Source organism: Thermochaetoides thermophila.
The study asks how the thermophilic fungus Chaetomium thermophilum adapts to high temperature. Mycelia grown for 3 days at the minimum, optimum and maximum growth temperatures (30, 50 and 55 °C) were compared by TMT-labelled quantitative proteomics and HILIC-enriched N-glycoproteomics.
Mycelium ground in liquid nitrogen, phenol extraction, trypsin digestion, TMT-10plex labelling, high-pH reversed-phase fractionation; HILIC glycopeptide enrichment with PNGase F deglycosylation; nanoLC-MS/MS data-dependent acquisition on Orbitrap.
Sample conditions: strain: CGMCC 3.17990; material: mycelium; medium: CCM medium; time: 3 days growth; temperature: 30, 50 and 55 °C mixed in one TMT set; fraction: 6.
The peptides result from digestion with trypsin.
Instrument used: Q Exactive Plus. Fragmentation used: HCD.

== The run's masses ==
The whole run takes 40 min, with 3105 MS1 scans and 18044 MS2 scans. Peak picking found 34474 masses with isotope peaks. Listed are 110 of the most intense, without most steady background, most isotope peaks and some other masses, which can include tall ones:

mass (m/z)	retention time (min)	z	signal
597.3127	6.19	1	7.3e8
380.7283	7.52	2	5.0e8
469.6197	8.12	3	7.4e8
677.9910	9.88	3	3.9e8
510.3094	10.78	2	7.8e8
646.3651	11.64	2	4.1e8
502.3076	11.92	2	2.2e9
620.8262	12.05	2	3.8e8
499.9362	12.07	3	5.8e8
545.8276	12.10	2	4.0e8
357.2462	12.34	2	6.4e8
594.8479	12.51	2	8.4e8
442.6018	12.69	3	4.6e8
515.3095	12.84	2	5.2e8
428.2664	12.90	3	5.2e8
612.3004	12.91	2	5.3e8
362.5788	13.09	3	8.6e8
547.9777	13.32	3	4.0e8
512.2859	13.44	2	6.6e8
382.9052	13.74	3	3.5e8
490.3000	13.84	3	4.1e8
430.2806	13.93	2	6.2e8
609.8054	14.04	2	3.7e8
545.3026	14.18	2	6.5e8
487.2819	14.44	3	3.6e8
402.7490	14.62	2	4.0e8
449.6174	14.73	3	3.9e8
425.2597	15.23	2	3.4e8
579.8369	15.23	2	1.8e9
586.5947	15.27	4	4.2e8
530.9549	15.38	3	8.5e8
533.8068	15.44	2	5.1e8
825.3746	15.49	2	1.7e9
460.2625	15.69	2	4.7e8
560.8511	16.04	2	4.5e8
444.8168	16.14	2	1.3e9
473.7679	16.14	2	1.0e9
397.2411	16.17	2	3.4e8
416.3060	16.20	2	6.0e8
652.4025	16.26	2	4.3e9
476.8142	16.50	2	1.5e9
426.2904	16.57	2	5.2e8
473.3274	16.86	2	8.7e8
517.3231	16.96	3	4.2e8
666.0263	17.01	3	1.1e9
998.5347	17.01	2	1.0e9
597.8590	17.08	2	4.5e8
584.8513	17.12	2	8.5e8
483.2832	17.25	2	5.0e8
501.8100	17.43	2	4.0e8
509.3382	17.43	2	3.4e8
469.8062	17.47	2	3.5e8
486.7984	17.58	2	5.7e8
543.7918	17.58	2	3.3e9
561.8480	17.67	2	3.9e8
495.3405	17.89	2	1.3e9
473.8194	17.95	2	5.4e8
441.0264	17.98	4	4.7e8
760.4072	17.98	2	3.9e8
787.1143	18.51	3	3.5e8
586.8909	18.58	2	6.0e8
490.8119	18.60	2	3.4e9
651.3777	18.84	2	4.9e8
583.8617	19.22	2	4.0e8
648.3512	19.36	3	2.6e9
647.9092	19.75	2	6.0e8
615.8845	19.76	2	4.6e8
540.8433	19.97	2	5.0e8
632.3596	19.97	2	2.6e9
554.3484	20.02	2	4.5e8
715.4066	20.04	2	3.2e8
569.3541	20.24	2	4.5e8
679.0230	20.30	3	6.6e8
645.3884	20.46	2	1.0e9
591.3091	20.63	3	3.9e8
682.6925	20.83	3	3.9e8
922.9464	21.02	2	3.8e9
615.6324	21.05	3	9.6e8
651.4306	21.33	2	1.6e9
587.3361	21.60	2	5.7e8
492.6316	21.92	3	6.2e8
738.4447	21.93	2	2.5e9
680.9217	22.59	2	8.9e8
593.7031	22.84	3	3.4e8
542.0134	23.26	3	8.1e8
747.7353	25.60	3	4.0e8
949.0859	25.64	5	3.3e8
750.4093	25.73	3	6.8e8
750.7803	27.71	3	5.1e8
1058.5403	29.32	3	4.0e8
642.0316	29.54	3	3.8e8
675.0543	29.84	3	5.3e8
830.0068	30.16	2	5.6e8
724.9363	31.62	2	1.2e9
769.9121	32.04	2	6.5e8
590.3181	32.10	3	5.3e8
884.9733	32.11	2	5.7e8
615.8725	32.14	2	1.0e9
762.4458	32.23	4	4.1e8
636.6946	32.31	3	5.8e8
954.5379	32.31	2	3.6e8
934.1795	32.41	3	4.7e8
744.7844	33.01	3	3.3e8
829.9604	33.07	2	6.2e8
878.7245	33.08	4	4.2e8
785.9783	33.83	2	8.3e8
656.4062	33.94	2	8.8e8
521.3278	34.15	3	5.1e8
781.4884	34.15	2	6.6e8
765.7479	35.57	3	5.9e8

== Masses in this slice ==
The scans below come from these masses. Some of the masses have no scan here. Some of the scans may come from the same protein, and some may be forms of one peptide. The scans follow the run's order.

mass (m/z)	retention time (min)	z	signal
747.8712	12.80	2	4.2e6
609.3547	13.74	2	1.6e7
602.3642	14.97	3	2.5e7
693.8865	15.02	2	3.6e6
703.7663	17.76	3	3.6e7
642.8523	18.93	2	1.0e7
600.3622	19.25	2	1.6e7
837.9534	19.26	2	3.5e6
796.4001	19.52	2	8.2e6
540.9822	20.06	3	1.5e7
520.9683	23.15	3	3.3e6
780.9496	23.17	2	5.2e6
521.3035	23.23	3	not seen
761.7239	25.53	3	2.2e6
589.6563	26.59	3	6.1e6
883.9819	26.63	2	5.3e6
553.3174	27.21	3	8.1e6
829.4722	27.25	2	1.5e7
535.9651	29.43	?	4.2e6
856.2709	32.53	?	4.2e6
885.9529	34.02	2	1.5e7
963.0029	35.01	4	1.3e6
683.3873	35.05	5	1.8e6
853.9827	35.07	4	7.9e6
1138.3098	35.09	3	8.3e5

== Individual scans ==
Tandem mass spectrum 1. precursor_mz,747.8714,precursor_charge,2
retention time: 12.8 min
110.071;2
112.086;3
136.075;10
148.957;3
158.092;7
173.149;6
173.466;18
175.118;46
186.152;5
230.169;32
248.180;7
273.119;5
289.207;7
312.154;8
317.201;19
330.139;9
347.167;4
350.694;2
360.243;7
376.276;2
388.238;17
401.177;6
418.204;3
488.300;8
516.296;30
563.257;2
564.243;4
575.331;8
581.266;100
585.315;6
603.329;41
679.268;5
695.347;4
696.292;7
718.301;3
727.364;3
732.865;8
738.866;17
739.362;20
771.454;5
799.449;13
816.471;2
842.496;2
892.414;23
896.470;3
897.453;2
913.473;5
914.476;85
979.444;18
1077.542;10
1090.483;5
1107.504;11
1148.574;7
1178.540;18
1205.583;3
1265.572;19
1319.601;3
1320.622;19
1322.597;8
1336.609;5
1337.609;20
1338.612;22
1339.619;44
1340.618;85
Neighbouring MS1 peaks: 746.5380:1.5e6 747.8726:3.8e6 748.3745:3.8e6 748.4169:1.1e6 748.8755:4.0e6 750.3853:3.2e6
Assignment: [TMT6plex]-SAQSPVDYAGDR
Estimated probability: 0.99
Runners-up: n/a
Protein: alpha-1,3-glucan synthase (CTHT_0020670, G0S3E0, Chaetomium thermophilum)
Fragment assignments: 112.086 -> imm. R-NH3; 136.075 -> imm. Y; 158.092 -> y1-NH3; 175.118 -> y1; 230.169 -> tag ion; 273.119 -> y2-NH3; 289.207 -> a1; 312.154 -> int(PVD); 317.201 -> b1; 330.139 -> y3-NH3; 347.167 -> y3; 360.243 -> a2; 388.238 -> b2; 401.177 -> y4-NH3; 418.204 -> y4; 488.300 -> a3; 516.296 -> b3; 563.257 -> y5-H2O; 564.243 -> y5-NH3; 575.331 -> a4; 581.266 -> y5; 585.315 -> b4-H2O; 603.329 -> b4; 679.268 -> y6-NH3; 696.292 -> y6; 738.866 -> precursor-H2O(2+); 739.362 -> precursor-NH3(2+); 771.454 -> a6; 799.449 -> b6; 892.414 -> y8; 896.470 -> b7-H2O; 897.453 -> b7-NH3; 914.476 -> b7; 979.444 -> y9; 1077.542 -> b8; 1090.483 -> y10-NH3; 1107.504 -> y10; 1148.574 -> b9; 1178.540 -> y11; 1320.622 -> b11

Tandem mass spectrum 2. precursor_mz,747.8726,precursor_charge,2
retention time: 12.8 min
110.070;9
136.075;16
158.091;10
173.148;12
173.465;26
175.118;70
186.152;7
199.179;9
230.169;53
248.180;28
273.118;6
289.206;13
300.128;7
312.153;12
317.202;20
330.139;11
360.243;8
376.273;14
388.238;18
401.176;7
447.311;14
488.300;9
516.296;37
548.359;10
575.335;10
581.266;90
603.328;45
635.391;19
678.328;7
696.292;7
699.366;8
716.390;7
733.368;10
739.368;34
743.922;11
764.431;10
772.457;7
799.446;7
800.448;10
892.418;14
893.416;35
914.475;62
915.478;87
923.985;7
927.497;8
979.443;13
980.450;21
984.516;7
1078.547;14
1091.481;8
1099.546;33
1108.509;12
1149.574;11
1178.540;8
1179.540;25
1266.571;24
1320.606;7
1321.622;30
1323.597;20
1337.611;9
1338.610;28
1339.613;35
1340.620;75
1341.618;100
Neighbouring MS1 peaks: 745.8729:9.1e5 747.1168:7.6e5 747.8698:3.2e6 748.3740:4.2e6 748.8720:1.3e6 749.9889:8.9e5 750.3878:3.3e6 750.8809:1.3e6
The same precursor as scan 1 and at about the same time. Recurring here: that scan's b6, b7, y1, y5, y6, y8, y9 and y11.
Assignment: [TMT6plex]-SAQSPVDYAGDR
Estimated probability: 0.99
Runners-up: n/a
Protein: alpha-1,3-glucan synthase (CTHT_0020670, G0S3E0, Chaetomium thermophilum)
Fragment assignments: 136.075 -> imm. Y; 158.091 -> y1-NH3; 175.118 -> y1; 230.169 -> tag ion; 273.118 -> y2-NH3; 289.206 -> a1; 312.153 -> int(PVD); 317.202 -> b1; 330.139 -> y3-NH3; 360.243 -> a2; 388.238 -> b2; 401.176 -> y4-NH3; 488.300 -> a3; 516.296 -> b3; 575.335 -> a4; 581.266 -> y5; 603.328 -> b4; 696.292 -> y6; 799.446 -> b6; 892.418 -> y8; 914.475 -> b7; 979.443 -> y9; 1178.540 -> y11

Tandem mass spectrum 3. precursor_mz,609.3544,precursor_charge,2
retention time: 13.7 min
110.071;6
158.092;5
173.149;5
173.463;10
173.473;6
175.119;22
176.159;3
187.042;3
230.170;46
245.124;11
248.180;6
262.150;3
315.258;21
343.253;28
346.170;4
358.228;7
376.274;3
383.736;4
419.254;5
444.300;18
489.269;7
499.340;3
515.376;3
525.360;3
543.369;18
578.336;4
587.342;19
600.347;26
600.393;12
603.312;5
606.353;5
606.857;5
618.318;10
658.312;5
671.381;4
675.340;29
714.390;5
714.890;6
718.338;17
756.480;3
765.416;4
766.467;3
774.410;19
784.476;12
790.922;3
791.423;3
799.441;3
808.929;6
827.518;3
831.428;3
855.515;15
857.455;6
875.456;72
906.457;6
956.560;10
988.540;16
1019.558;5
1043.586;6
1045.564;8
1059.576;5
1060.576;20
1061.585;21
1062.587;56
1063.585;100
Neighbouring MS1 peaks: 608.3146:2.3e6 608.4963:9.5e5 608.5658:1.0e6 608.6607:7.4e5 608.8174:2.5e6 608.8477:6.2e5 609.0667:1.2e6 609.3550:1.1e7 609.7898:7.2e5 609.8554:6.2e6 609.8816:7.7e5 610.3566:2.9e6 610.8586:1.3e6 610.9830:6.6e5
Assignment: [TMT6plex]-ITVGPSATSR
Estimated probability: 0.99
Runners-up: n/a
Protein: alpha-1,3-glucan synthase (CTHT_0020670, G0S3E0, Chaetomium thermophilum)
Fragment assignments: 158.092 -> y1-NH3; 175.119 -> y1; 230.170 -> tag ion; 245.124 -> y2-NH3; 262.150 -> y2; 315.258 -> a1; 343.253 -> b1; 346.170 -> y3-NH3; 444.300 -> b2; 515.376 -> a3; 525.360 -> b3-H2O; 543.369 -> b3; 600.347 -> precursor-H2O(2+); 600.393 -> b4; 618.318 -> y6; 658.312 -> y7-NH3; 675.340 -> y7; 756.480 -> a6; 766.467 -> b6-H2O; 774.410 -> y8; 784.476 -> b6; 827.518 -> a7; 855.515 -> b7; 875.456 -> y9; 956.560 -> b8; 1043.586 -> b9

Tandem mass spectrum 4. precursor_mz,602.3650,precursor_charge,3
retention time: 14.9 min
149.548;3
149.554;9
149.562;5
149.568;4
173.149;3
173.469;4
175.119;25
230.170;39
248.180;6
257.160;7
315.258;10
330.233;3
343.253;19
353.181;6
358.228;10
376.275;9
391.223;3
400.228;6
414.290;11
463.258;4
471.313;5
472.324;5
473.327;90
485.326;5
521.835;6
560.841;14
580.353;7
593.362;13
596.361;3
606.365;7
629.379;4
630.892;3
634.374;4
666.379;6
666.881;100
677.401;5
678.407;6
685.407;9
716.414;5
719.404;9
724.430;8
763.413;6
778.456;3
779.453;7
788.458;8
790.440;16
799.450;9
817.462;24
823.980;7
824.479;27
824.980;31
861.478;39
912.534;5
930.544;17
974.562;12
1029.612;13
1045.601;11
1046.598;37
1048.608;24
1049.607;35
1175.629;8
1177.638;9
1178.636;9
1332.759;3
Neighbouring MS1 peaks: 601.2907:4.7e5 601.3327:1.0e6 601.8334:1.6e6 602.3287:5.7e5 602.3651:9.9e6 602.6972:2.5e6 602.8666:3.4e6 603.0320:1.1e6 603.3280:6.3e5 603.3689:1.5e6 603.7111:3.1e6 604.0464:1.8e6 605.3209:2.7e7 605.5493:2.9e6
Assignment: [TMT6plex]-QLYEK[TMT6plex]PDPK[TMT6plex]
Estimated probability: 0.99
Runners-up: n/a
Protein: Large ribosomal subunit protein uL23m (CTHT_0033240, G0S5K1, Chaetomium thermophilum)
Fragment assignments: 230.170 -> tag ion; 330.233 -> a1; 358.228 -> b1; 376.275 -> y1; 471.313 -> b2; 473.327 -> y2; 521.835 -> y5(2+); 560.841 -> b5(2+); 596.361 -> precursor-H2O(3+); 634.374 -> b3; 666.881 -> b7(2+); 685.407 -> y4; 724.430 -> y8(2+); 763.413 -> b4; 1332.759 -> b7

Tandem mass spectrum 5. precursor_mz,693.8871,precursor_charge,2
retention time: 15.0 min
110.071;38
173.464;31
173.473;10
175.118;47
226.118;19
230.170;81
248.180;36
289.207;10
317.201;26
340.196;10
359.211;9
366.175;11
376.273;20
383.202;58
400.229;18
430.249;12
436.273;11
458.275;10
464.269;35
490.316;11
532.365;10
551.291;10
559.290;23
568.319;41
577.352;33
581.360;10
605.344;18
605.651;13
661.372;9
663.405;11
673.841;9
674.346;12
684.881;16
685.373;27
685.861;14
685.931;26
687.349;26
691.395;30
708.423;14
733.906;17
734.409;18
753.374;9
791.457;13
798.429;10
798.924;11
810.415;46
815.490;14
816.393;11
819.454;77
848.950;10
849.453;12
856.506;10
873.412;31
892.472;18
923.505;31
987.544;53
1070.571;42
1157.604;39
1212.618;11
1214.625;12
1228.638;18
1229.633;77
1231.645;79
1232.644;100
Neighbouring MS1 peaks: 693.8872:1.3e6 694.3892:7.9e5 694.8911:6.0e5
Assignment: [TMT6plex]-SFINQPAPQR
Estimated probability: 0.99
Runners-up: n/a
Protein: Large ribosomal subunit protein uL23m (CTHT_0033240, G0S5K1, Chaetomium thermophilum)
Fragment assignments: 175.118 -> y1; 230.170 -> tag ion; 289.207 -> a1; 317.201 -> b1; 383.202 -> y3-NH3; 400.229 -> y3; 436.273 -> a2; 464.269 -> b2; 551.291 -> y5-NH3; 568.319 -> y5; 577.352 -> b3; 663.405 -> a4; 684.881 -> precursor-H2O(2+); 685.373 -> precursor-NH3(2+); 691.395 -> b4; 791.457 -> a5; 810.415 -> y7; 819.454 -> b5; 923.505 -> y8; 987.544 -> b7; 1070.571 -> y9

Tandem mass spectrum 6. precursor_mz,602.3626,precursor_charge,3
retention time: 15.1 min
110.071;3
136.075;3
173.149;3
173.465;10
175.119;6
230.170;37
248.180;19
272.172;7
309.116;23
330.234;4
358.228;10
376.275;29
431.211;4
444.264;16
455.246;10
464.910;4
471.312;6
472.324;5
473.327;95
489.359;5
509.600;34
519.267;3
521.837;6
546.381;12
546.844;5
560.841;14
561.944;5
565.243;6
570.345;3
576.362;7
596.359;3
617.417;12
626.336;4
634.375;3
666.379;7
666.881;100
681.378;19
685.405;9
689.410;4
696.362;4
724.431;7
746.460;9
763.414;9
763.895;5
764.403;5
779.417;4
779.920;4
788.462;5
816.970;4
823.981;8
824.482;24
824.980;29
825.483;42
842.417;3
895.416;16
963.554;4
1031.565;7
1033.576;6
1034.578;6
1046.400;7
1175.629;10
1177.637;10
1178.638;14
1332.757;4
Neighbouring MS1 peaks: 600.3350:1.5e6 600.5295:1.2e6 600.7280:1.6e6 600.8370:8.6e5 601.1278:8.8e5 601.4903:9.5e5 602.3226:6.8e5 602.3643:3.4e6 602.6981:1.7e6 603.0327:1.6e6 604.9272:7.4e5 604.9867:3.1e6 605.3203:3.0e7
The same precursor as scan 4 and at about the same time. Shared peaks include that scan's b5(2+), b7, b7(2+), y1, y2, y4, y5(2+) and y8(2+).
Assignment: [TMT6plex]-QLYEK[TMT6plex]PDPK[TMT6plex]
Estimated probability: 0.99
Runners-up: n/a
Protein: Large ribosomal subunit protein uL23m (CTHT_0033240, G0S5K1, Chaetomium thermophilum)
Fragment assignments: 136.075 -> imm. Y; 230.170 -> tag ion; 330.234 -> a1; 358.228 -> b1; 376.275 -> y1; 471.312 -> b2; 473.327 -> y2; 521.837 -> y5(2+); 560.841 -> b5(2+); 570.345 -> y3-H2O; 596.359 -> precursor-H2O(3+); 634.375 -> b3; 666.881 -> b7(2+); 685.405 -> y4; 724.431 -> y8(2+); 763.414 -> b4; 1332.757 -> b7

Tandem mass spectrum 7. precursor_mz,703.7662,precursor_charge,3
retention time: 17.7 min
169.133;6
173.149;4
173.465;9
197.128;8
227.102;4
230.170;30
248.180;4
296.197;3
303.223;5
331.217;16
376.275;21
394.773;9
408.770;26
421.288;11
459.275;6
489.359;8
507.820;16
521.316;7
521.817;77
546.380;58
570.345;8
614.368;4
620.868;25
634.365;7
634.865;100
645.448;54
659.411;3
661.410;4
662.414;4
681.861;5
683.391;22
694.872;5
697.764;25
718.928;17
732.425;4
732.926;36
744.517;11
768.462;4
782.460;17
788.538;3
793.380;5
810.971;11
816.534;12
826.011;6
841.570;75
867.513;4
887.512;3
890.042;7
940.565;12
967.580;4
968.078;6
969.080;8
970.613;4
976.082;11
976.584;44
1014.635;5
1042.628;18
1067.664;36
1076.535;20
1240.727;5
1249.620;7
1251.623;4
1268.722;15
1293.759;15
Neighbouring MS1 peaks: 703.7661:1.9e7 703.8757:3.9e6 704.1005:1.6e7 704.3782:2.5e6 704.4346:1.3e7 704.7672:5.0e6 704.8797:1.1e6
Assignment: [TMT6plex]-TQK[TMT6plex]PEPEPVVGLK[TMT6plex]
Estimated probability: 0.99
Runners-up: n/a
Protein: Large ribosomal subunit protein uL23m (CTHT_0033240, G0S5K1, Chaetomium thermophilum)
Fragment assignments: 169.133 -> int(PV-CO); 197.128 -> int(PV); 227.102 -> int(PE); 230.170 -> tag ion; 296.197 -> int(PVV); 303.223 -> a1; 331.217 -> b1; 376.275 -> y1; 408.770 -> b3(2+); 421.288 -> y6(2+); 459.275 -> b2; 489.359 -> y2; 521.817 -> b5(2+); 546.380 -> y3; 570.345 -> b6(2+); 634.865 -> b7(2+); 645.448 -> y4; 683.391 -> b8(2+); 697.764 -> precursor-H2O(3+); 732.926 -> b9(2+); 744.517 -> y5; 782.460 -> b10(2+); 788.538 -> a3; 810.971 -> b11(2+); 816.534 -> b3; 826.011 -> y11(2+); 841.570 -> y6; 867.513 -> b12(2+); 890.042 -> y12(2+); 970.613 -> y7; 1014.635 -> a5; 1042.628 -> b5; 1067.664 -> y8; 1240.727 -> a7; 1268.722 -> b7; 1293.759 -> y10

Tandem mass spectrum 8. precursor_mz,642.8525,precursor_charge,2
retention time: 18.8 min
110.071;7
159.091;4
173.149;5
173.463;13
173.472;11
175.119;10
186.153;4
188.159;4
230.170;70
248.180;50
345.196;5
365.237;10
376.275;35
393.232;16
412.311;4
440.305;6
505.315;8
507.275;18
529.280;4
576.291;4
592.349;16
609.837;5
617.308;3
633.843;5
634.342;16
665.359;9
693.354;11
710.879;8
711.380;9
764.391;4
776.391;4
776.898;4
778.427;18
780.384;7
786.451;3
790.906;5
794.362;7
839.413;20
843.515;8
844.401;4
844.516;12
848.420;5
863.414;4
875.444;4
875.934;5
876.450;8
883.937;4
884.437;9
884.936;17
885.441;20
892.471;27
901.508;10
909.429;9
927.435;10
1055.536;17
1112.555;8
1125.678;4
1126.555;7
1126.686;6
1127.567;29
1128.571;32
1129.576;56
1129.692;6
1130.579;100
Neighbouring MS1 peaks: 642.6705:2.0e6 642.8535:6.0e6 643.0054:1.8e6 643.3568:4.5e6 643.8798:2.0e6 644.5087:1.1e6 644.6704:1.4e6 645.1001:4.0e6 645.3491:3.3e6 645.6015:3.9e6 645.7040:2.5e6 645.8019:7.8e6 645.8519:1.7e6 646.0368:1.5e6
Assignment: [TMT6plex]-YGGWTDK[TMT6plex]
Estimated probability: 0.85
Runners-up: n/a
Protein: Mitochondrial import inner membrane translocase subunit TIM44 (CTHT_0056450, G0SC98, Chaetomium thermophilum)
Fragment assignments: 159.091 -> imm. W; 230.170 -> tag ion; 365.237 -> a1; 376.275 -> y1; 393.232 -> b1; 507.275 -> b3; 592.349 -> y3; 633.843 -> precursor-H2O(2+); 634.342 -> precursor-NH3(2+); 665.359 -> a4; 693.354 -> b4; 776.391 -> b5-H2O; 778.427 -> y4; 875.444 -> y6-NH3; 892.471 -> y6; 909.429 -> b6

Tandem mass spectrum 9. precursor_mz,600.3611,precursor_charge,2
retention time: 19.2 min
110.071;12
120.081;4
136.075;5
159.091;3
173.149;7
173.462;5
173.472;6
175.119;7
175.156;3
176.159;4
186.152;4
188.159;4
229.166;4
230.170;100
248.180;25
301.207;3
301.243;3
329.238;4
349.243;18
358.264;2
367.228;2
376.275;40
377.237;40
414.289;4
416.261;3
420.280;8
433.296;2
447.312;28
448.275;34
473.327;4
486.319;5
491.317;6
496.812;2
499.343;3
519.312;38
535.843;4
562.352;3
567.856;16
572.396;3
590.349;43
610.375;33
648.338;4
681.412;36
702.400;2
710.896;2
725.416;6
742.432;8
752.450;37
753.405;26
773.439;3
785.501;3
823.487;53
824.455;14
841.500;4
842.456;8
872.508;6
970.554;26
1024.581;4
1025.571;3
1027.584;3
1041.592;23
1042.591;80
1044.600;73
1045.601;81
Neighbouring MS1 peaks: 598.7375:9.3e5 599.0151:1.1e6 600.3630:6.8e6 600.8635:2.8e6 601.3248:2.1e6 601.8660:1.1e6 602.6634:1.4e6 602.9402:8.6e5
Assignment: [TMT6plex]-FAAAYAK[TMT6plex]
Estimated probability: 0.99
Runners-up: n/a
Protein: DUF1014-domain-containing protein (CTHT_0033130, G0S5J0, Chaetomium thermophilum)
Fragment assignments: 120.081 -> imm. F; 136.075 -> imm. Y; 230.170 -> tag ion; 349.243 -> a1; 358.264 -> y1-H2O; 376.275 -> y1; 377.237 -> b1; 420.280 -> a2; 447.312 -> y2; 448.275 -> b2; 491.317 -> a3; 519.312 -> b3; 562.352 -> a4; 590.349 -> b4; 610.375 -> y3; 681.412 -> y4; 725.416 -> a5; 752.450 -> y5; 753.405 -> b5; 823.487 -> y6; 824.455 -> b6

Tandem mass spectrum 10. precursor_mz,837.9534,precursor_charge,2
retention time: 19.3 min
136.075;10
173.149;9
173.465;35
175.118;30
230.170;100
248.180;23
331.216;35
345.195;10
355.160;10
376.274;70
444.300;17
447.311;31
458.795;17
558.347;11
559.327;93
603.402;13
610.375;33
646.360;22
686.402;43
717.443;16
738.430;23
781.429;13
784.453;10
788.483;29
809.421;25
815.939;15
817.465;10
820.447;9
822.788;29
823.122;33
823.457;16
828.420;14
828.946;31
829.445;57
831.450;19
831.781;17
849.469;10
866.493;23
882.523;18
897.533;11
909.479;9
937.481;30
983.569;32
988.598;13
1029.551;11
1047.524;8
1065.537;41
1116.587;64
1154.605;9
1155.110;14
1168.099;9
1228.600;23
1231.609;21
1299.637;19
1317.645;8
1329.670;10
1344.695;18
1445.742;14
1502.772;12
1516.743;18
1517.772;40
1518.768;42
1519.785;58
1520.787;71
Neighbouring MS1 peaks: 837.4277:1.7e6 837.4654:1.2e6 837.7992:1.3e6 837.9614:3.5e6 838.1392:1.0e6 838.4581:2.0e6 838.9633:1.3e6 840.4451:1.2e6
Assignment: [TMT6plex]-TLDSYQQYAK[TMT6plex]
Estimated probability: 0.99
Runners-up: n/a
Protein: carnosine N-methyltransferase (CTHT_0068100, G0SGZ4, Chaetomium thermophilum)
Fragment assignments: 136.075 -> imm. Y; 230.170 -> tag ion; 331.216 -> b1; 376.274 -> y1; 444.300 -> b2; 447.311 -> y2; 559.327 -> b3; 610.375 -> y3; 646.360 -> b4; 738.430 -> y4; 781.429 -> a5; 809.421 -> b5; 828.946 -> precursor-H2O(2+); 829.445 -> precursor-NH3(2+); 849.469 -> y5-NH3; 866.493 -> y5; 909.479 -> a6; 937.481 -> b6; 1029.551 -> y6; 1047.524 -> b7-H2O; 1065.537 -> b7; 1116.587 -> y7; 1228.600 -> b8; 1231.609 -> y8; 1299.637 -> b9; 1344.695 -> y9
Further peaks fit a co-eluting peptide: [TMT6plex]-ISQQPVTPEQGQTVANNIK[TMT6plex], charge 3, m/z 837.47; its peaks: 558.347 -> b3; 603.402 -> y3; 686.402 -> b4; 717.443 -> y4; 788.483 -> y5; 882.523 -> b6; 983.569 -> b7; 988.598 -> y7

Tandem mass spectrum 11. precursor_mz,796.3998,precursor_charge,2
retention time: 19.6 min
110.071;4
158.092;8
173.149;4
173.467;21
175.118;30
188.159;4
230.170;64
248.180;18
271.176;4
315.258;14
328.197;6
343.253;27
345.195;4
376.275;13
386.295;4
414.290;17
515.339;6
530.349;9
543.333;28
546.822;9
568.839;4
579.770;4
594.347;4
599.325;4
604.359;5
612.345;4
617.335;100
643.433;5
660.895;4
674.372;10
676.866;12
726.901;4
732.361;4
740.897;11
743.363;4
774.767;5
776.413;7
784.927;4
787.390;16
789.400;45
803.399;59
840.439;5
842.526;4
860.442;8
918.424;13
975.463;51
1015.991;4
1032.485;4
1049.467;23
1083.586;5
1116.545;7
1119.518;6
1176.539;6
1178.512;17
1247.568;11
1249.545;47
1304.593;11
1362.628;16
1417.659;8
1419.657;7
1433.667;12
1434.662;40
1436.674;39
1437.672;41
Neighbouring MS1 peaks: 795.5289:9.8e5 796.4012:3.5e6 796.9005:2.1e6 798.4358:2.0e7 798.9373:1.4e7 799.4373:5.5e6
Assignment: [TMT6plex]-LAEMDADGSGAGLR
Estimated probability: 0.99
Runners-up: n/a
Protein: DUF1014-domain-containing protein (CTHT_0033130, G0S5J0, Chaetomium thermophilum)
Fragment assignments: 158.092 -> y1-NH3; 175.118 -> y1; 230.170 -> tag ion; 271.176 -> y2-NH3; 315.258 -> a1; 328.197 -> y3-NH3; 343.253 -> b1; 386.295 -> a2; 414.290 -> b2; 515.339 -> a3; 543.333 -> b3; 599.325 -> y7-H2O; 617.335 -> y7; 674.372 -> b4; 732.361 -> y8; 787.390 -> precursor-H2O(2+); 789.400 -> b5; 803.399 -> y9; 860.442 -> b6; 918.424 -> y10; 975.463 -> b7; 1032.485 -> b8; 1049.467 -> y11; 1119.518 -> b9; 1176.539 -> b10; 1178.512 -> y12; 1247.568 -> b11; 1249.545 -> y13; 1304.593 -> b12

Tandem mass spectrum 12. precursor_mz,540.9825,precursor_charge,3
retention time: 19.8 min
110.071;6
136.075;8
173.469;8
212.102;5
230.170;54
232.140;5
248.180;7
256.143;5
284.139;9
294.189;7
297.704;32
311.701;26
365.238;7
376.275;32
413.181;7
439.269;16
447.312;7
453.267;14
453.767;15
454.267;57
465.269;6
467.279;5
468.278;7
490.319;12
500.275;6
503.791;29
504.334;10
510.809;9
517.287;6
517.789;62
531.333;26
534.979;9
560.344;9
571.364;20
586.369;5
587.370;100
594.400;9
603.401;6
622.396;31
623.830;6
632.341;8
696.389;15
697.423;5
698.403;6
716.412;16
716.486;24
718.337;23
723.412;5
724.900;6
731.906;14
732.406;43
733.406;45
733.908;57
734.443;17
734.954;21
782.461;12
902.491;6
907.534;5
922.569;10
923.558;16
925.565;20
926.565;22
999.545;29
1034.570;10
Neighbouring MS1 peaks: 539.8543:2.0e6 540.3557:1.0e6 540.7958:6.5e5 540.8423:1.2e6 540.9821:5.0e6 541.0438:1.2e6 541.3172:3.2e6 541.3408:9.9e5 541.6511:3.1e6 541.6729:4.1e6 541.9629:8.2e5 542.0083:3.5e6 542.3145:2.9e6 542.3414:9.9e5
Assignment: no reliable match

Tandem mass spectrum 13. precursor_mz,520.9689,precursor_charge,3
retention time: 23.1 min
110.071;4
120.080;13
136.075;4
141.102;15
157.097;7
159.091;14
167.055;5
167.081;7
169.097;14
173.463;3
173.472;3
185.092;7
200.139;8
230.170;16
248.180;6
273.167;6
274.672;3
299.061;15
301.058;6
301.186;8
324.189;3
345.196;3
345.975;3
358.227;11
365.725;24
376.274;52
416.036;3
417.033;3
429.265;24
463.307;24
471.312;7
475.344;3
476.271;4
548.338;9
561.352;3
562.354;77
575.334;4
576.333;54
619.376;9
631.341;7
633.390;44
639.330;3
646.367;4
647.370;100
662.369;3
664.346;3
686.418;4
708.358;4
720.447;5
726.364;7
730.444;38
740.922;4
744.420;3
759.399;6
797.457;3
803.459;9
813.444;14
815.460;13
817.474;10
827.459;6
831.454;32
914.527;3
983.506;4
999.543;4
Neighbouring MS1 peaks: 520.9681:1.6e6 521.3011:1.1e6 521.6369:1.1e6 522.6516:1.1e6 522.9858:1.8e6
Assignment: [TMT6plex]-QAFAPSPAWK[TMT6plex]
Estimated probability: 0.99
Runners-up: n/a
Protein: alpha-1,3-glucan synthase (CTHT_0020670, G0S3E0, Chaetomium thermophilum)
Fragment assignments: 120.080 -> imm. F; 141.102 -> int(AP-CO); 157.097 -> int(PS-CO); 159.091 -> imm. W; 167.081 -> int(PS-H2O); 169.097 -> int(AP); 185.092 -> int(PS); 230.170 -> tag ion; 273.167 -> y2-NH3(2+); 358.227 -> b1; 365.725 -> y4(2+); 376.274 -> y1; 429.265 -> b2; 548.338 -> a3; 562.354 -> y2; 576.333 -> b3; 619.376 -> a4; 633.390 -> y3; 647.370 -> b4; 730.444 -> y4; 744.420 -> b5; 803.459 -> a6; 813.444 -> b6-H2O; 817.474 -> y5; 831.454 -> b6; 914.527 -> y6; 999.543 -> b8

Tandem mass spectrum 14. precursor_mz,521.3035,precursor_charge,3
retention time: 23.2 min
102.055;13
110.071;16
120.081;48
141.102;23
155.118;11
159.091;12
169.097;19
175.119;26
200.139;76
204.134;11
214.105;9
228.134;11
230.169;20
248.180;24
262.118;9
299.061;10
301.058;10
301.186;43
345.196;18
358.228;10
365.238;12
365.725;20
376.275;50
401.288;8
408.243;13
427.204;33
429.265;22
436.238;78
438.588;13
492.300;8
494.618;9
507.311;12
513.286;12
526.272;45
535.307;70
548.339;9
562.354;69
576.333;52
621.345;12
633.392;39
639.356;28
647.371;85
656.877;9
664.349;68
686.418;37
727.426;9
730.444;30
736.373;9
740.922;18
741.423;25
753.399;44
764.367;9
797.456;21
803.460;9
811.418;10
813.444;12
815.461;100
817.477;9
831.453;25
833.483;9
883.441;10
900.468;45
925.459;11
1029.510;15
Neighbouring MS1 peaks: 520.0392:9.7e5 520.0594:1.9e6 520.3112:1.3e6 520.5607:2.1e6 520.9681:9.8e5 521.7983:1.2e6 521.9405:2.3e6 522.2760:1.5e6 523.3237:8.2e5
Assignment: [TMT6plex]-QAFAPSPAWK[TMT6plex] with an M+1 precursor
Estimated probability: 0.99
Runners-up: n/a
Protein: alpha-1,3-glucan synthase (CTHT_0020670, G0S3E0, Chaetomium thermophilum)
Fragment assignments: 120.081 -> imm. F; 159.091 -> imm. W; 230.169 -> tag ion; 358.228 -> b1; 365.725 -> y4(2+); 376.275 -> y1; 429.265 -> b2; 548.339 -> a3; 562.354 -> y2; 576.333 -> b3; 633.392 -> y3; 647.371 -> b4; 730.444 -> y4; 803.460 -> a6; 813.444 -> b6-H2O; 817.477 -> y5; 831.453 -> b6

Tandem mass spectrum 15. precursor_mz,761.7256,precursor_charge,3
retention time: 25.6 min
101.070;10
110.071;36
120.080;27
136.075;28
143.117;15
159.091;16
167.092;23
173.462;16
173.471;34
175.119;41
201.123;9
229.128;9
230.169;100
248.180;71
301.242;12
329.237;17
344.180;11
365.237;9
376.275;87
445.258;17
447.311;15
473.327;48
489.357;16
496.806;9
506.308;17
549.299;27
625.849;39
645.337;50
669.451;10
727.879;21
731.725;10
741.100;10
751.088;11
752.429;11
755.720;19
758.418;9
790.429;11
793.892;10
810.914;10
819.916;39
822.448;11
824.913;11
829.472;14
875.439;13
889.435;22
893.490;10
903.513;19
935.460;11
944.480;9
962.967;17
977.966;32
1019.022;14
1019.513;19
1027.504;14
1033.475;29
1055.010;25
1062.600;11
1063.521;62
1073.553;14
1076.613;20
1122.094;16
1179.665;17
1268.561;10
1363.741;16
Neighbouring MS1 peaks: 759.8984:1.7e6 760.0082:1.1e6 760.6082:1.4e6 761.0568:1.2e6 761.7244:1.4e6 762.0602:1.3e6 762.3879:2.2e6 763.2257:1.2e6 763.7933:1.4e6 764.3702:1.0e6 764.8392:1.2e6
Assignment: [TMT6plex]-VSNDLC[Carbamidomethyl]DEEK[TMT6plex]EFLAR
Estimated probability: 0.99
Runners-up: n/a
Protein: Lysophospholipase (CTHT_0032470, G0S571, Chaetomium thermophilum)
Fragment assignments: 120.080 -> imm. F; 175.119 -> y1; 229.128 -> y2-NH3; 230.169 -> tag ion; 301.242 -> a1; 329.237 -> b1; 496.806 -> y6(2+); 506.308 -> y4; 625.849 -> y8(2+); 645.337 -> b4; 755.720 -> precursor-H2O(3+); 758.418 -> b5; 810.914 -> y11-H2O(2+); 819.916 -> y11(2+); 824.913 -> b10(2+); 889.435 -> b11(2+); 962.967 -> b12(2+); 977.966 -> y14(2+); 1019.513 -> b13(2+); 1033.475 -> b7

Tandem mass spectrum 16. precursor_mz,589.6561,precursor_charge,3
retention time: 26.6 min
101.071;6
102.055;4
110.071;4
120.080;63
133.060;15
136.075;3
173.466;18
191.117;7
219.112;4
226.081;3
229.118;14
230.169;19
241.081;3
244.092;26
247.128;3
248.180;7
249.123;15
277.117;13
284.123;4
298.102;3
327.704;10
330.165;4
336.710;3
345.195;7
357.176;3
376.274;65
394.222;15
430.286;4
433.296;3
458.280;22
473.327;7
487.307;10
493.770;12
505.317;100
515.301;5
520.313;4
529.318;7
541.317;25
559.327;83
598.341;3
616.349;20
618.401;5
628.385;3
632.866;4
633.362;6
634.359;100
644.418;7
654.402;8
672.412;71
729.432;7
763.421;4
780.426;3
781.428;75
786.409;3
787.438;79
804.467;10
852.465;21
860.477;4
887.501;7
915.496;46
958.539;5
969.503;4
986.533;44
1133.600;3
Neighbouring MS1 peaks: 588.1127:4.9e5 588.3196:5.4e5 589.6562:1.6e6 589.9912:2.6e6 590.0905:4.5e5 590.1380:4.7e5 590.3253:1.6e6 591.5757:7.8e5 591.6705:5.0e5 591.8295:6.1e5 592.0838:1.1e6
Assignment: [TMT6plex]-DITIDQAFEEK[TMT6plex]
Estimated probability: 0.99
Runners-up: n/a
Protein: alpha-1,3-glucan synthase (CTHT_0020670, G0S3E0, Chaetomium thermophilum)
Fragment assignments: 101.071 -> imm. Q; 102.055 -> imm. E; 120.080 -> imm. F; 191.117 -> int(AF-CO); 219.112 -> int(AF); 229.118 -> int(ID); 230.169 -> tag ion; 244.092 -> int(DQ); 249.123 -> int(FE-CO); 277.117 -> int(FE); 330.165 -> int(TID); 345.195 -> b1; 357.176 -> int(IDQ); 376.274 -> y1; 430.286 -> a2; 458.280 -> b2; 487.307 -> y2-H2O; 505.317 -> y2; 541.317 -> b3-H2O; 559.327 -> b3; 616.349 -> y3-H2O; 634.359 -> y3; 644.418 -> a4; 654.402 -> b4-H2O; 672.412 -> b4; 763.421 -> y4-H2O; 781.428 -> y4; 787.438 -> b5; 852.465 -> y5; 887.501 -> a6; 915.496 -> b6; 958.539 -> a7; 969.503 -> b7-NH3; 986.533 -> b7; 1133.600 -> b8

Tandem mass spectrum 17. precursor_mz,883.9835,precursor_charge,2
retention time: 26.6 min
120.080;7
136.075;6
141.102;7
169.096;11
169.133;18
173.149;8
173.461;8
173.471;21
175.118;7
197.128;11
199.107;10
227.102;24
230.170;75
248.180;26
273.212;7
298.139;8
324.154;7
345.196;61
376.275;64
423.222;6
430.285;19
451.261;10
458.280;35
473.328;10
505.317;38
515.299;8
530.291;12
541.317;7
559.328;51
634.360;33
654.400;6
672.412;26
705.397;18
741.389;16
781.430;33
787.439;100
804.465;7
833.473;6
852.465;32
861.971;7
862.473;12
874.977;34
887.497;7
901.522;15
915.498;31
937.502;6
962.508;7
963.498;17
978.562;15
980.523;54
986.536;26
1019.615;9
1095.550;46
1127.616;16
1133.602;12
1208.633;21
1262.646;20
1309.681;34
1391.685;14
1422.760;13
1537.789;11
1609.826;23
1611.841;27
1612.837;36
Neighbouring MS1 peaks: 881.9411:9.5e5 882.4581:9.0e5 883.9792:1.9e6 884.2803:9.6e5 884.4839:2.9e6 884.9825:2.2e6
The same neutral mass as scan 16, at another charge and at about the same time. The peaks in common include scan 16's b6, b7, b8, y1, y2, y3, y4 and y5.
Assignment: [TMT6plex]-DITIDQAFEEK[TMT6plex]
Estimated probability: 0.99
Runners-up: n/a
Protein: alpha-1,3-glucan synthase (CTHT_0020670, G0S3E0, Chaetomium thermophilum)
Fragment assignments: 120.080 -> imm. F; 230.170 -> tag ion; 345.196 -> b1; 376.275 -> y1; 430.285 -> a2; 458.280 -> b2; 505.317 -> y2; 541.317 -> b3-H2O; 559.328 -> b3; 634.360 -> y3; 654.400 -> b4-H2O; 672.412 -> b4; 781.430 -> y4; 787.439 -> b5; 852.465 -> y5; 874.977 -> precursor-H2O(2+); 887.497 -> a6; 915.498 -> b6; 962.508 -> y6-H2O; 963.498 -> y6-NH3; 980.523 -> y6; 986.536 -> b7; 1095.550 -> y7; 1133.602 -> b8; 1208.633 -> y8; 1262.646 -> b9; 1309.681 -> y9; 1391.685 -> b10; 1422.760 -> y10

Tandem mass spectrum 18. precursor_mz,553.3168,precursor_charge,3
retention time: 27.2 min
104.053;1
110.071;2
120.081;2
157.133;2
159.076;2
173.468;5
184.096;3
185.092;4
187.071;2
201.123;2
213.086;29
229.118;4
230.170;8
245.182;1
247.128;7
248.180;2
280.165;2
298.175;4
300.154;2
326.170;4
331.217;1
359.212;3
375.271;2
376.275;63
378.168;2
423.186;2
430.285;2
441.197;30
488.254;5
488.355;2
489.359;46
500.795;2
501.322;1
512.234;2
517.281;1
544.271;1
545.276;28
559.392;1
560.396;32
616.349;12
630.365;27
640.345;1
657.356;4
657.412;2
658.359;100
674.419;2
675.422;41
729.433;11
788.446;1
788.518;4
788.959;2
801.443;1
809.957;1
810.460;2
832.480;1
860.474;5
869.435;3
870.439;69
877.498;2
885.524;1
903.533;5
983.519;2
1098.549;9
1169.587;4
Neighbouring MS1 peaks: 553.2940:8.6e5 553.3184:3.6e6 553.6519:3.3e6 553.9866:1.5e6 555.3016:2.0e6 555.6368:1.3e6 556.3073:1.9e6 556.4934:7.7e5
Assignment: [TMT6plex]-EEGLPDIDALK[TMT6plex]
Estimated probability: 0.99
Runners-up: n/a
Protein: Uncharacterized protein (CTHT_0054120, G0SBM6, Chaetomium thermophilum)
Fragment assignments: 159.076 -> int(EG-CO); 185.092 -> int(PD-CO); 187.071 -> int(EG); 201.123 -> int(DI-CO); 213.086 -> int(PD); 229.118 -> int(DI); 230.170 -> tag ion; 245.182 -> y2(2+); 300.154 -> int(EGL); 326.170 -> int(LPD); 331.217 -> a1; 359.212 -> b1; 376.275 -> y1; 441.197 -> int(PDID); 488.254 -> b2; 489.359 -> y2; 500.795 -> y7(2+); 512.234 -> int(PDIDA); 517.281 -> a3; 545.276 -> b3; 560.396 -> y3; 630.365 -> a4; 640.345 -> b4-H2O; 657.412 -> y4-H2O; 658.359 -> b4; 675.422 -> y4; 870.439 -> b6; 885.524 -> y6-H2O; 903.533 -> y6; 983.519 -> b7; 1098.549 -> b8; 1169.587 -> b9

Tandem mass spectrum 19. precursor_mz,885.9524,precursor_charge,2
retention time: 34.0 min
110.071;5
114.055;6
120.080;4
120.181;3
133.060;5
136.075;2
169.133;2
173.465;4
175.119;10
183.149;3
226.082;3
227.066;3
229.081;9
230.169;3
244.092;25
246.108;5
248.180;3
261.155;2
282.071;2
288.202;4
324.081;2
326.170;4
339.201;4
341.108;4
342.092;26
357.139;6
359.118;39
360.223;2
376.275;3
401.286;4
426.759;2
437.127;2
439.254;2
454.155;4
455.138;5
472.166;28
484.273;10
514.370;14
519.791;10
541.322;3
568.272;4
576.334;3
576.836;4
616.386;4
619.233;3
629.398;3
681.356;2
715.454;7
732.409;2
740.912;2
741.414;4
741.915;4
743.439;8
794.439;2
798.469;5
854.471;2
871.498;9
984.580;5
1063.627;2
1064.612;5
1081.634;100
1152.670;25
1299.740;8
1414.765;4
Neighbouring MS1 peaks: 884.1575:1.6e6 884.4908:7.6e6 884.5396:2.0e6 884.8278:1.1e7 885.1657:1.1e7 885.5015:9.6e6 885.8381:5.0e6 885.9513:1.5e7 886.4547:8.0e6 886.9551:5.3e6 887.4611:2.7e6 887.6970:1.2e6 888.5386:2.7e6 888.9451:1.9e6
Assignment: [Acetyl]-ADQDFAPLQNDLLLR
Estimated probability: 0.99
Runners-up: n/a
Protein: Uroporphyrinogen decarboxylase (CTHT_0053660, G0SBI1, Chaetomium thermophilum)
Fragment assignments: 114.055 -> b1; 120.080 -> imm. F; 175.119 -> y1; 229.081 -> b2; 244.092 -> int(DQ); 288.202 -> y2; 339.201 -> int(PLQ); 357.139 -> b3; 359.118 -> int(DQD); 401.286 -> y3; 454.155 -> b4-H2O; 455.138 -> b4-NH3; 472.166 -> b4; 514.370 -> y4; 541.322 -> y9(2+); 568.272 -> int(PLQND); 576.836 -> y10(2+); 619.233 -> b5; 629.398 -> y5; 681.356 -> int(PLQNDL); 743.439 -> y6; 854.471 -> y7-NH3; 871.498 -> y7; 984.580 -> y8; 1063.627 -> y9-H2O; 1064.612 -> y9-NH3; 1081.634 -> y9; 1152.670 -> y10; 1299.740 -> y11; 1414.765 -> y12

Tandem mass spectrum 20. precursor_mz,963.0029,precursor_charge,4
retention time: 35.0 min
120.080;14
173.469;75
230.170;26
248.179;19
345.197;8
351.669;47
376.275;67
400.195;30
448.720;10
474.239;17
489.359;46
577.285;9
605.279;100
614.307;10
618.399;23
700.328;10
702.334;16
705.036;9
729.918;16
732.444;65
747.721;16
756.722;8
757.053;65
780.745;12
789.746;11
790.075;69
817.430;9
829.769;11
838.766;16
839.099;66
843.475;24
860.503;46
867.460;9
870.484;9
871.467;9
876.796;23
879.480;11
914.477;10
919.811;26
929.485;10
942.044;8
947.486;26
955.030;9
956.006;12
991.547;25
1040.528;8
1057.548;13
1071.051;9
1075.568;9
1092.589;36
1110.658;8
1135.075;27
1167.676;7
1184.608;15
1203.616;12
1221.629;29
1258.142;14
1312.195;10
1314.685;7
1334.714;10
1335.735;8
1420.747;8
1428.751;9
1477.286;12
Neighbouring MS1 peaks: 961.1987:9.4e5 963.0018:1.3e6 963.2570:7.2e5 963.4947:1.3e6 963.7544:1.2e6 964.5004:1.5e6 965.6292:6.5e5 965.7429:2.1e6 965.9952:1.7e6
Assignment: [TMT6plex]-DEMPPPPPHGDK[TMT6plex]TPWQVFIETMQNELK[TMT6plex]
Estimated probability: 0.99
Runners-up: n/a
Protein: Mitochondrial import inner membrane translocase subunit TIM44 (CTHT_0056450, G0SC98, Chaetomium thermophilum)
Fragment assignments: 120.080 -> imm. F; 230.170 -> tag ion; 345.197 -> b1; 376.275 -> y1; 474.239 -> b2; 489.359 -> y2; 577.285 -> a3; 605.279 -> b3; 614.307 -> b9(2+); 618.399 -> y3; 700.328 -> b11(2+); 702.334 -> b4; 732.444 -> y4; 757.053 -> b16(3+); 790.075 -> b17(3+); 839.099 -> b18(3+); 843.475 -> y5-NH3; 860.503 -> y5; 876.796 -> b19(3+); 919.811 -> b20(3+); 929.485 -> b13(2+); 991.547 -> y6; 1071.051 -> b15(2+); 1075.568 -> y7-NH3; 1092.589 -> y7; 1135.075 -> b16(2+); 1184.608 -> b17(2+); 1203.616 -> y8-H2O; 1221.629 -> y8; 1258.142 -> b18(2+); 1314.685 -> b19(2+); 1334.714 -> y9; 1428.751 -> y20(2+); 1477.286 -> y21(2+)

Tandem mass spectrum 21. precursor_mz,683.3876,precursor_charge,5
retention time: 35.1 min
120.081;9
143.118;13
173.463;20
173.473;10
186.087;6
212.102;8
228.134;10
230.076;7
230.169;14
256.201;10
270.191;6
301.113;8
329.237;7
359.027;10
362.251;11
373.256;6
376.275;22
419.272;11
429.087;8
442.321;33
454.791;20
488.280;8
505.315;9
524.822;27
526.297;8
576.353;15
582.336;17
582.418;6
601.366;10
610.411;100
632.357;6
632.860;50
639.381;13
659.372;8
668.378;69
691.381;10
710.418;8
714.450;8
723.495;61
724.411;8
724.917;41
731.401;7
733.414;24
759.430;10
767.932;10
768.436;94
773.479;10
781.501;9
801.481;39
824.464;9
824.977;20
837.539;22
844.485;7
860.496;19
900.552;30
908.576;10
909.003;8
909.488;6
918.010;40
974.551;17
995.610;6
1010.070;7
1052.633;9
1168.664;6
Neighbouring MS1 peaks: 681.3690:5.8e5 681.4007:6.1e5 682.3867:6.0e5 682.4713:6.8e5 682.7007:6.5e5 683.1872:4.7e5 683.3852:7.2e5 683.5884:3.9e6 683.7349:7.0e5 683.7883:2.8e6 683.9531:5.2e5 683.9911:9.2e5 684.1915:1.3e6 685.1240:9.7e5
Assignment: [TMT6plex]-VLPALNASGIDNALDALSLATDK[TMT6plex]DAEK[TMT6plex]
Estimated probability: 0.99
Runners-up: n/a
Protein: DUF1014-domain-containing protein (CTHT_0033130, G0S5J0, Chaetomium thermophilum)
Fragment assignments: 186.087 -> int(NA); 228.134 -> int(LN); 230.076 -> int(DN); 230.169 -> tag ion; 301.113 -> int(DNA); 329.237 -> b1; 376.275 -> y1; 442.321 -> b2; 505.315 -> y2; 524.822 -> y5(2+); 576.353 -> y3; 582.336 -> y6(2+); 582.418 -> a4; 610.411 -> b4; 632.860 -> y7(2+); 659.372 -> y8-H2O(2+); 668.378 -> y8(2+); 691.381 -> y4; 723.495 -> b5; 724.917 -> y9(2+); 759.430 -> y10-H2O(2+); 768.436 -> y10(2+); 824.977 -> y11(2+); 837.539 -> b6; 860.496 -> y12(2+); 908.576 -> b7; 909.003 -> y13-H2O(2+); 909.488 -> y13-NH3(2+); 918.010 -> y13(2+); 974.551 -> y14(2+); 995.610 -> b8; 1010.070 -> y15(2+); 1052.633 -> b9

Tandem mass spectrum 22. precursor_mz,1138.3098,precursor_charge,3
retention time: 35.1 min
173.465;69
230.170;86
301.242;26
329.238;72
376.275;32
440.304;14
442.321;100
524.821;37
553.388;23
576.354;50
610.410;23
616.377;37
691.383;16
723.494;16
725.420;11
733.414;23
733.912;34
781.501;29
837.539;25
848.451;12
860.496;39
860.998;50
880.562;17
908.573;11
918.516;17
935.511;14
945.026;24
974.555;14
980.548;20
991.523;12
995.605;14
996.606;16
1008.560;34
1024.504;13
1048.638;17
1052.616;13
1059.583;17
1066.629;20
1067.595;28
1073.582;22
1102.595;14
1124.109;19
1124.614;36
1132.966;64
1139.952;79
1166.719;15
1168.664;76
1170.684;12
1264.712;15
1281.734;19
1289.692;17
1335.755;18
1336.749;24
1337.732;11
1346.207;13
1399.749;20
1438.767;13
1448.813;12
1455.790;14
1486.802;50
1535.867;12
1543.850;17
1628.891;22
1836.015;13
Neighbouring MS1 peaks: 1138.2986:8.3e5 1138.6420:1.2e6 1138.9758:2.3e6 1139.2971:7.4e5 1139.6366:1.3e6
Same neutral mass as scan 21, in a different charge state and at about the same time. Shared peaks include that scan's b8, b9, y1, y3, y4, y5(2+), y12(2+) and y14(2+).
Assignment: [TMT6plex]-VLPALNASGIDNALDALSLATDK[TMT6plex]DAEK[TMT6plex]
Estimated probability: 0.99
Runners-up: n/a
Protein: DUF1014-domain-containing protein (CTHT_0033130, G0S5J0, Chaetomium thermophilum)
Fragment assignments: 230.170 -> tag ion; 301.242 -> a1; 329.238 -> b1; 376.275 -> y1; 442.321 -> b2; 524.821 -> y5(2+); 576.354 -> y3; 610.410 -> b4; 691.383 -> y4; 723.494 -> b5; 837.539 -> b6; 860.496 -> y12(2+); 860.998 -> y12(2+) M+1; 908.573 -> b7; 974.555 -> y14(2+); 995.605 -> b8; 996.606 -> b8 M+1; 1048.638 -> y5; 1052.616 -> b9; 1124.614 -> y17(2+); 1264.712 -> y7; 1335.755 -> y8; 1336.749 -> y8 M+1; 1535.867 -> y10

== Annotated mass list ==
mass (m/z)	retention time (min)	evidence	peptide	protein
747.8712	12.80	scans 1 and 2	[TMT6plex]-SAQSPVDYAGDR	alpha-1,3-glucan synthase (G0S3E0)
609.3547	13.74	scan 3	[TMT6plex]-ITVGPSATSR	alpha-1,3-glucan synthase (G0S3E0)
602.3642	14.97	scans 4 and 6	[TMT6plex]-QLYEK[TMT6plex]PDPK[TMT6plex]	Large ribosomal subunit protein uL23m (G0S5K1)
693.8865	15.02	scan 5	[TMT6plex]-SFINQPAPQR	Large ribosomal subunit protein uL23m (G0S5K1)
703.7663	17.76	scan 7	[TMT6plex]-TQK[TMT6plex]PEPEPVVGLK[TMT6plex]	Large ribosomal subunit protein uL23m (G0S5K1)
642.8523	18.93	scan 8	[TMT6plex]-YGGWTDK[TMT6plex]	Mitochondrial import inner membrane translocase subunit TIM44 (G0SC98)
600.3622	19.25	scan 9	[TMT6plex]-FAAAYAK[TMT6plex]	DUF1014-domain-containing protein (G0S5J0)
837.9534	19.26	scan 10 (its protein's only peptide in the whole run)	[TMT6plex]-TLDSYQQYAK[TMT6plex]	carnosine N-methyltransferase (G0SGZ4) (rests on one peptide)
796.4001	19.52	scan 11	[TMT6plex]-LAEMDADGSGAGLR	DUF1014-domain-containing protein (G0S5J0)
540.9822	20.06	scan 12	no label	-
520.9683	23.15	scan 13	[TMT6plex]-QAFAPSPAWK[TMT6plex]	alpha-1,3-glucan synthase (G0S3E0)
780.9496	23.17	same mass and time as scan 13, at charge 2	[TMT6plex]-QAFAPSPAWK[TMT6plex]	alpha-1,3-glucan synthase (G0S3E0)
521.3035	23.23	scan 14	[TMT6plex]-QAFAPSPAWK[TMT6plex] with an M+1 precursor	alpha-1,3-glucan synthase (G0S3E0)
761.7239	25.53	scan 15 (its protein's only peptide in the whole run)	[TMT6plex]-VSNDLC[Carbamidomethyl]DEEK[TMT6plex]EFLAR	Lysophospholipase (G0S571) (rests on one peptide)
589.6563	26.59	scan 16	[TMT6plex]-DITIDQAFEEK[TMT6plex]	alpha-1,3-glucan synthase (G0S3E0)
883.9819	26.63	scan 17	[TMT6plex]-DITIDQAFEEK[TMT6plex]	alpha-1,3-glucan synthase (G0S3E0)
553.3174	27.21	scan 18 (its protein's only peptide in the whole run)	[TMT6plex]-EEGLPDIDALK[TMT6plex]	Uncharacterized protein (G0SBM6) (rests on one peptide)
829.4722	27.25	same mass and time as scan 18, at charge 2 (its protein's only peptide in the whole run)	[TMT6plex]-EEGLPDIDALK[TMT6plex]	Uncharacterized protein (G0SBM6) (rests on one peptide)
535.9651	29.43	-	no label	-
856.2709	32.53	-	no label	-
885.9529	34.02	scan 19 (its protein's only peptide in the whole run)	[Acetyl]-ADQDFAPLQNDLLLR	Uroporphyrinogen decarboxylase (G0SBI1) (rests on one peptide)
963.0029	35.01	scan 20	[TMT6plex]-DEMPPPPPHGDK[TMT6plex]TPWQVFIETMQNELK[TMT6plex]	Mitochondrial import inner membrane translocase subunit TIM44 (G0SC98)
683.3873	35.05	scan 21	[TMT6plex]-VLPALNASGIDNALDALSLATDK[TMT6plex]DAEK[TMT6plex]	DUF1014-domain-containing protein (G0S5J0)
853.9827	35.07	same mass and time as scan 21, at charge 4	[TMT6plex]-VLPALNASGIDNALDALSLATDK[TMT6plex]DAEK[TMT6plex]	DUF1014-domain-containing protein (G0S5J0)
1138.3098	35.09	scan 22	[TMT6plex]-VLPALNASGIDNALDALSLATDK[TMT6plex]DAEK[TMT6plex]	DUF1014-domain-containing protein (G0S5J0)

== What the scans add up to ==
- Scans 1, 2, 3, 13, 14, 16 and 17: 4 peptides of alpha-1,3-glucan synthase (CTHT_0020670, G0S3E0, Chaetomium thermophilum). These scans cover residues 42-53, 520-529, 824-833 and 1436-1446 of its 2372 residues.
- Scans 4, 5, 6 and 7: 3 peptides of Large ribosomal subunit protein uL23m (CTHT_0033240, G0S5K1, Chaetomium thermophilum). These scans cover residues 76-85, 141-149 and 152-164 of its 200 residues.
- Scans 8 and 20: 2 peptides of Mitochondrial import inner membrane translocase subunit TIM44 (CTHT_0056450, G0SC98, Chaetomium thermophilum). These scans cover residues 128-154 and 263-269 of its 522 residues.
- Scans 9, 11, 21 and 22: 3 peptides of DUF1014-domain-containing protein (CTHT_0033130, G0S5J0, Chaetomium thermophilum). These scans cover residues 113-139, 148-154 and 160-173 of its 224 residues.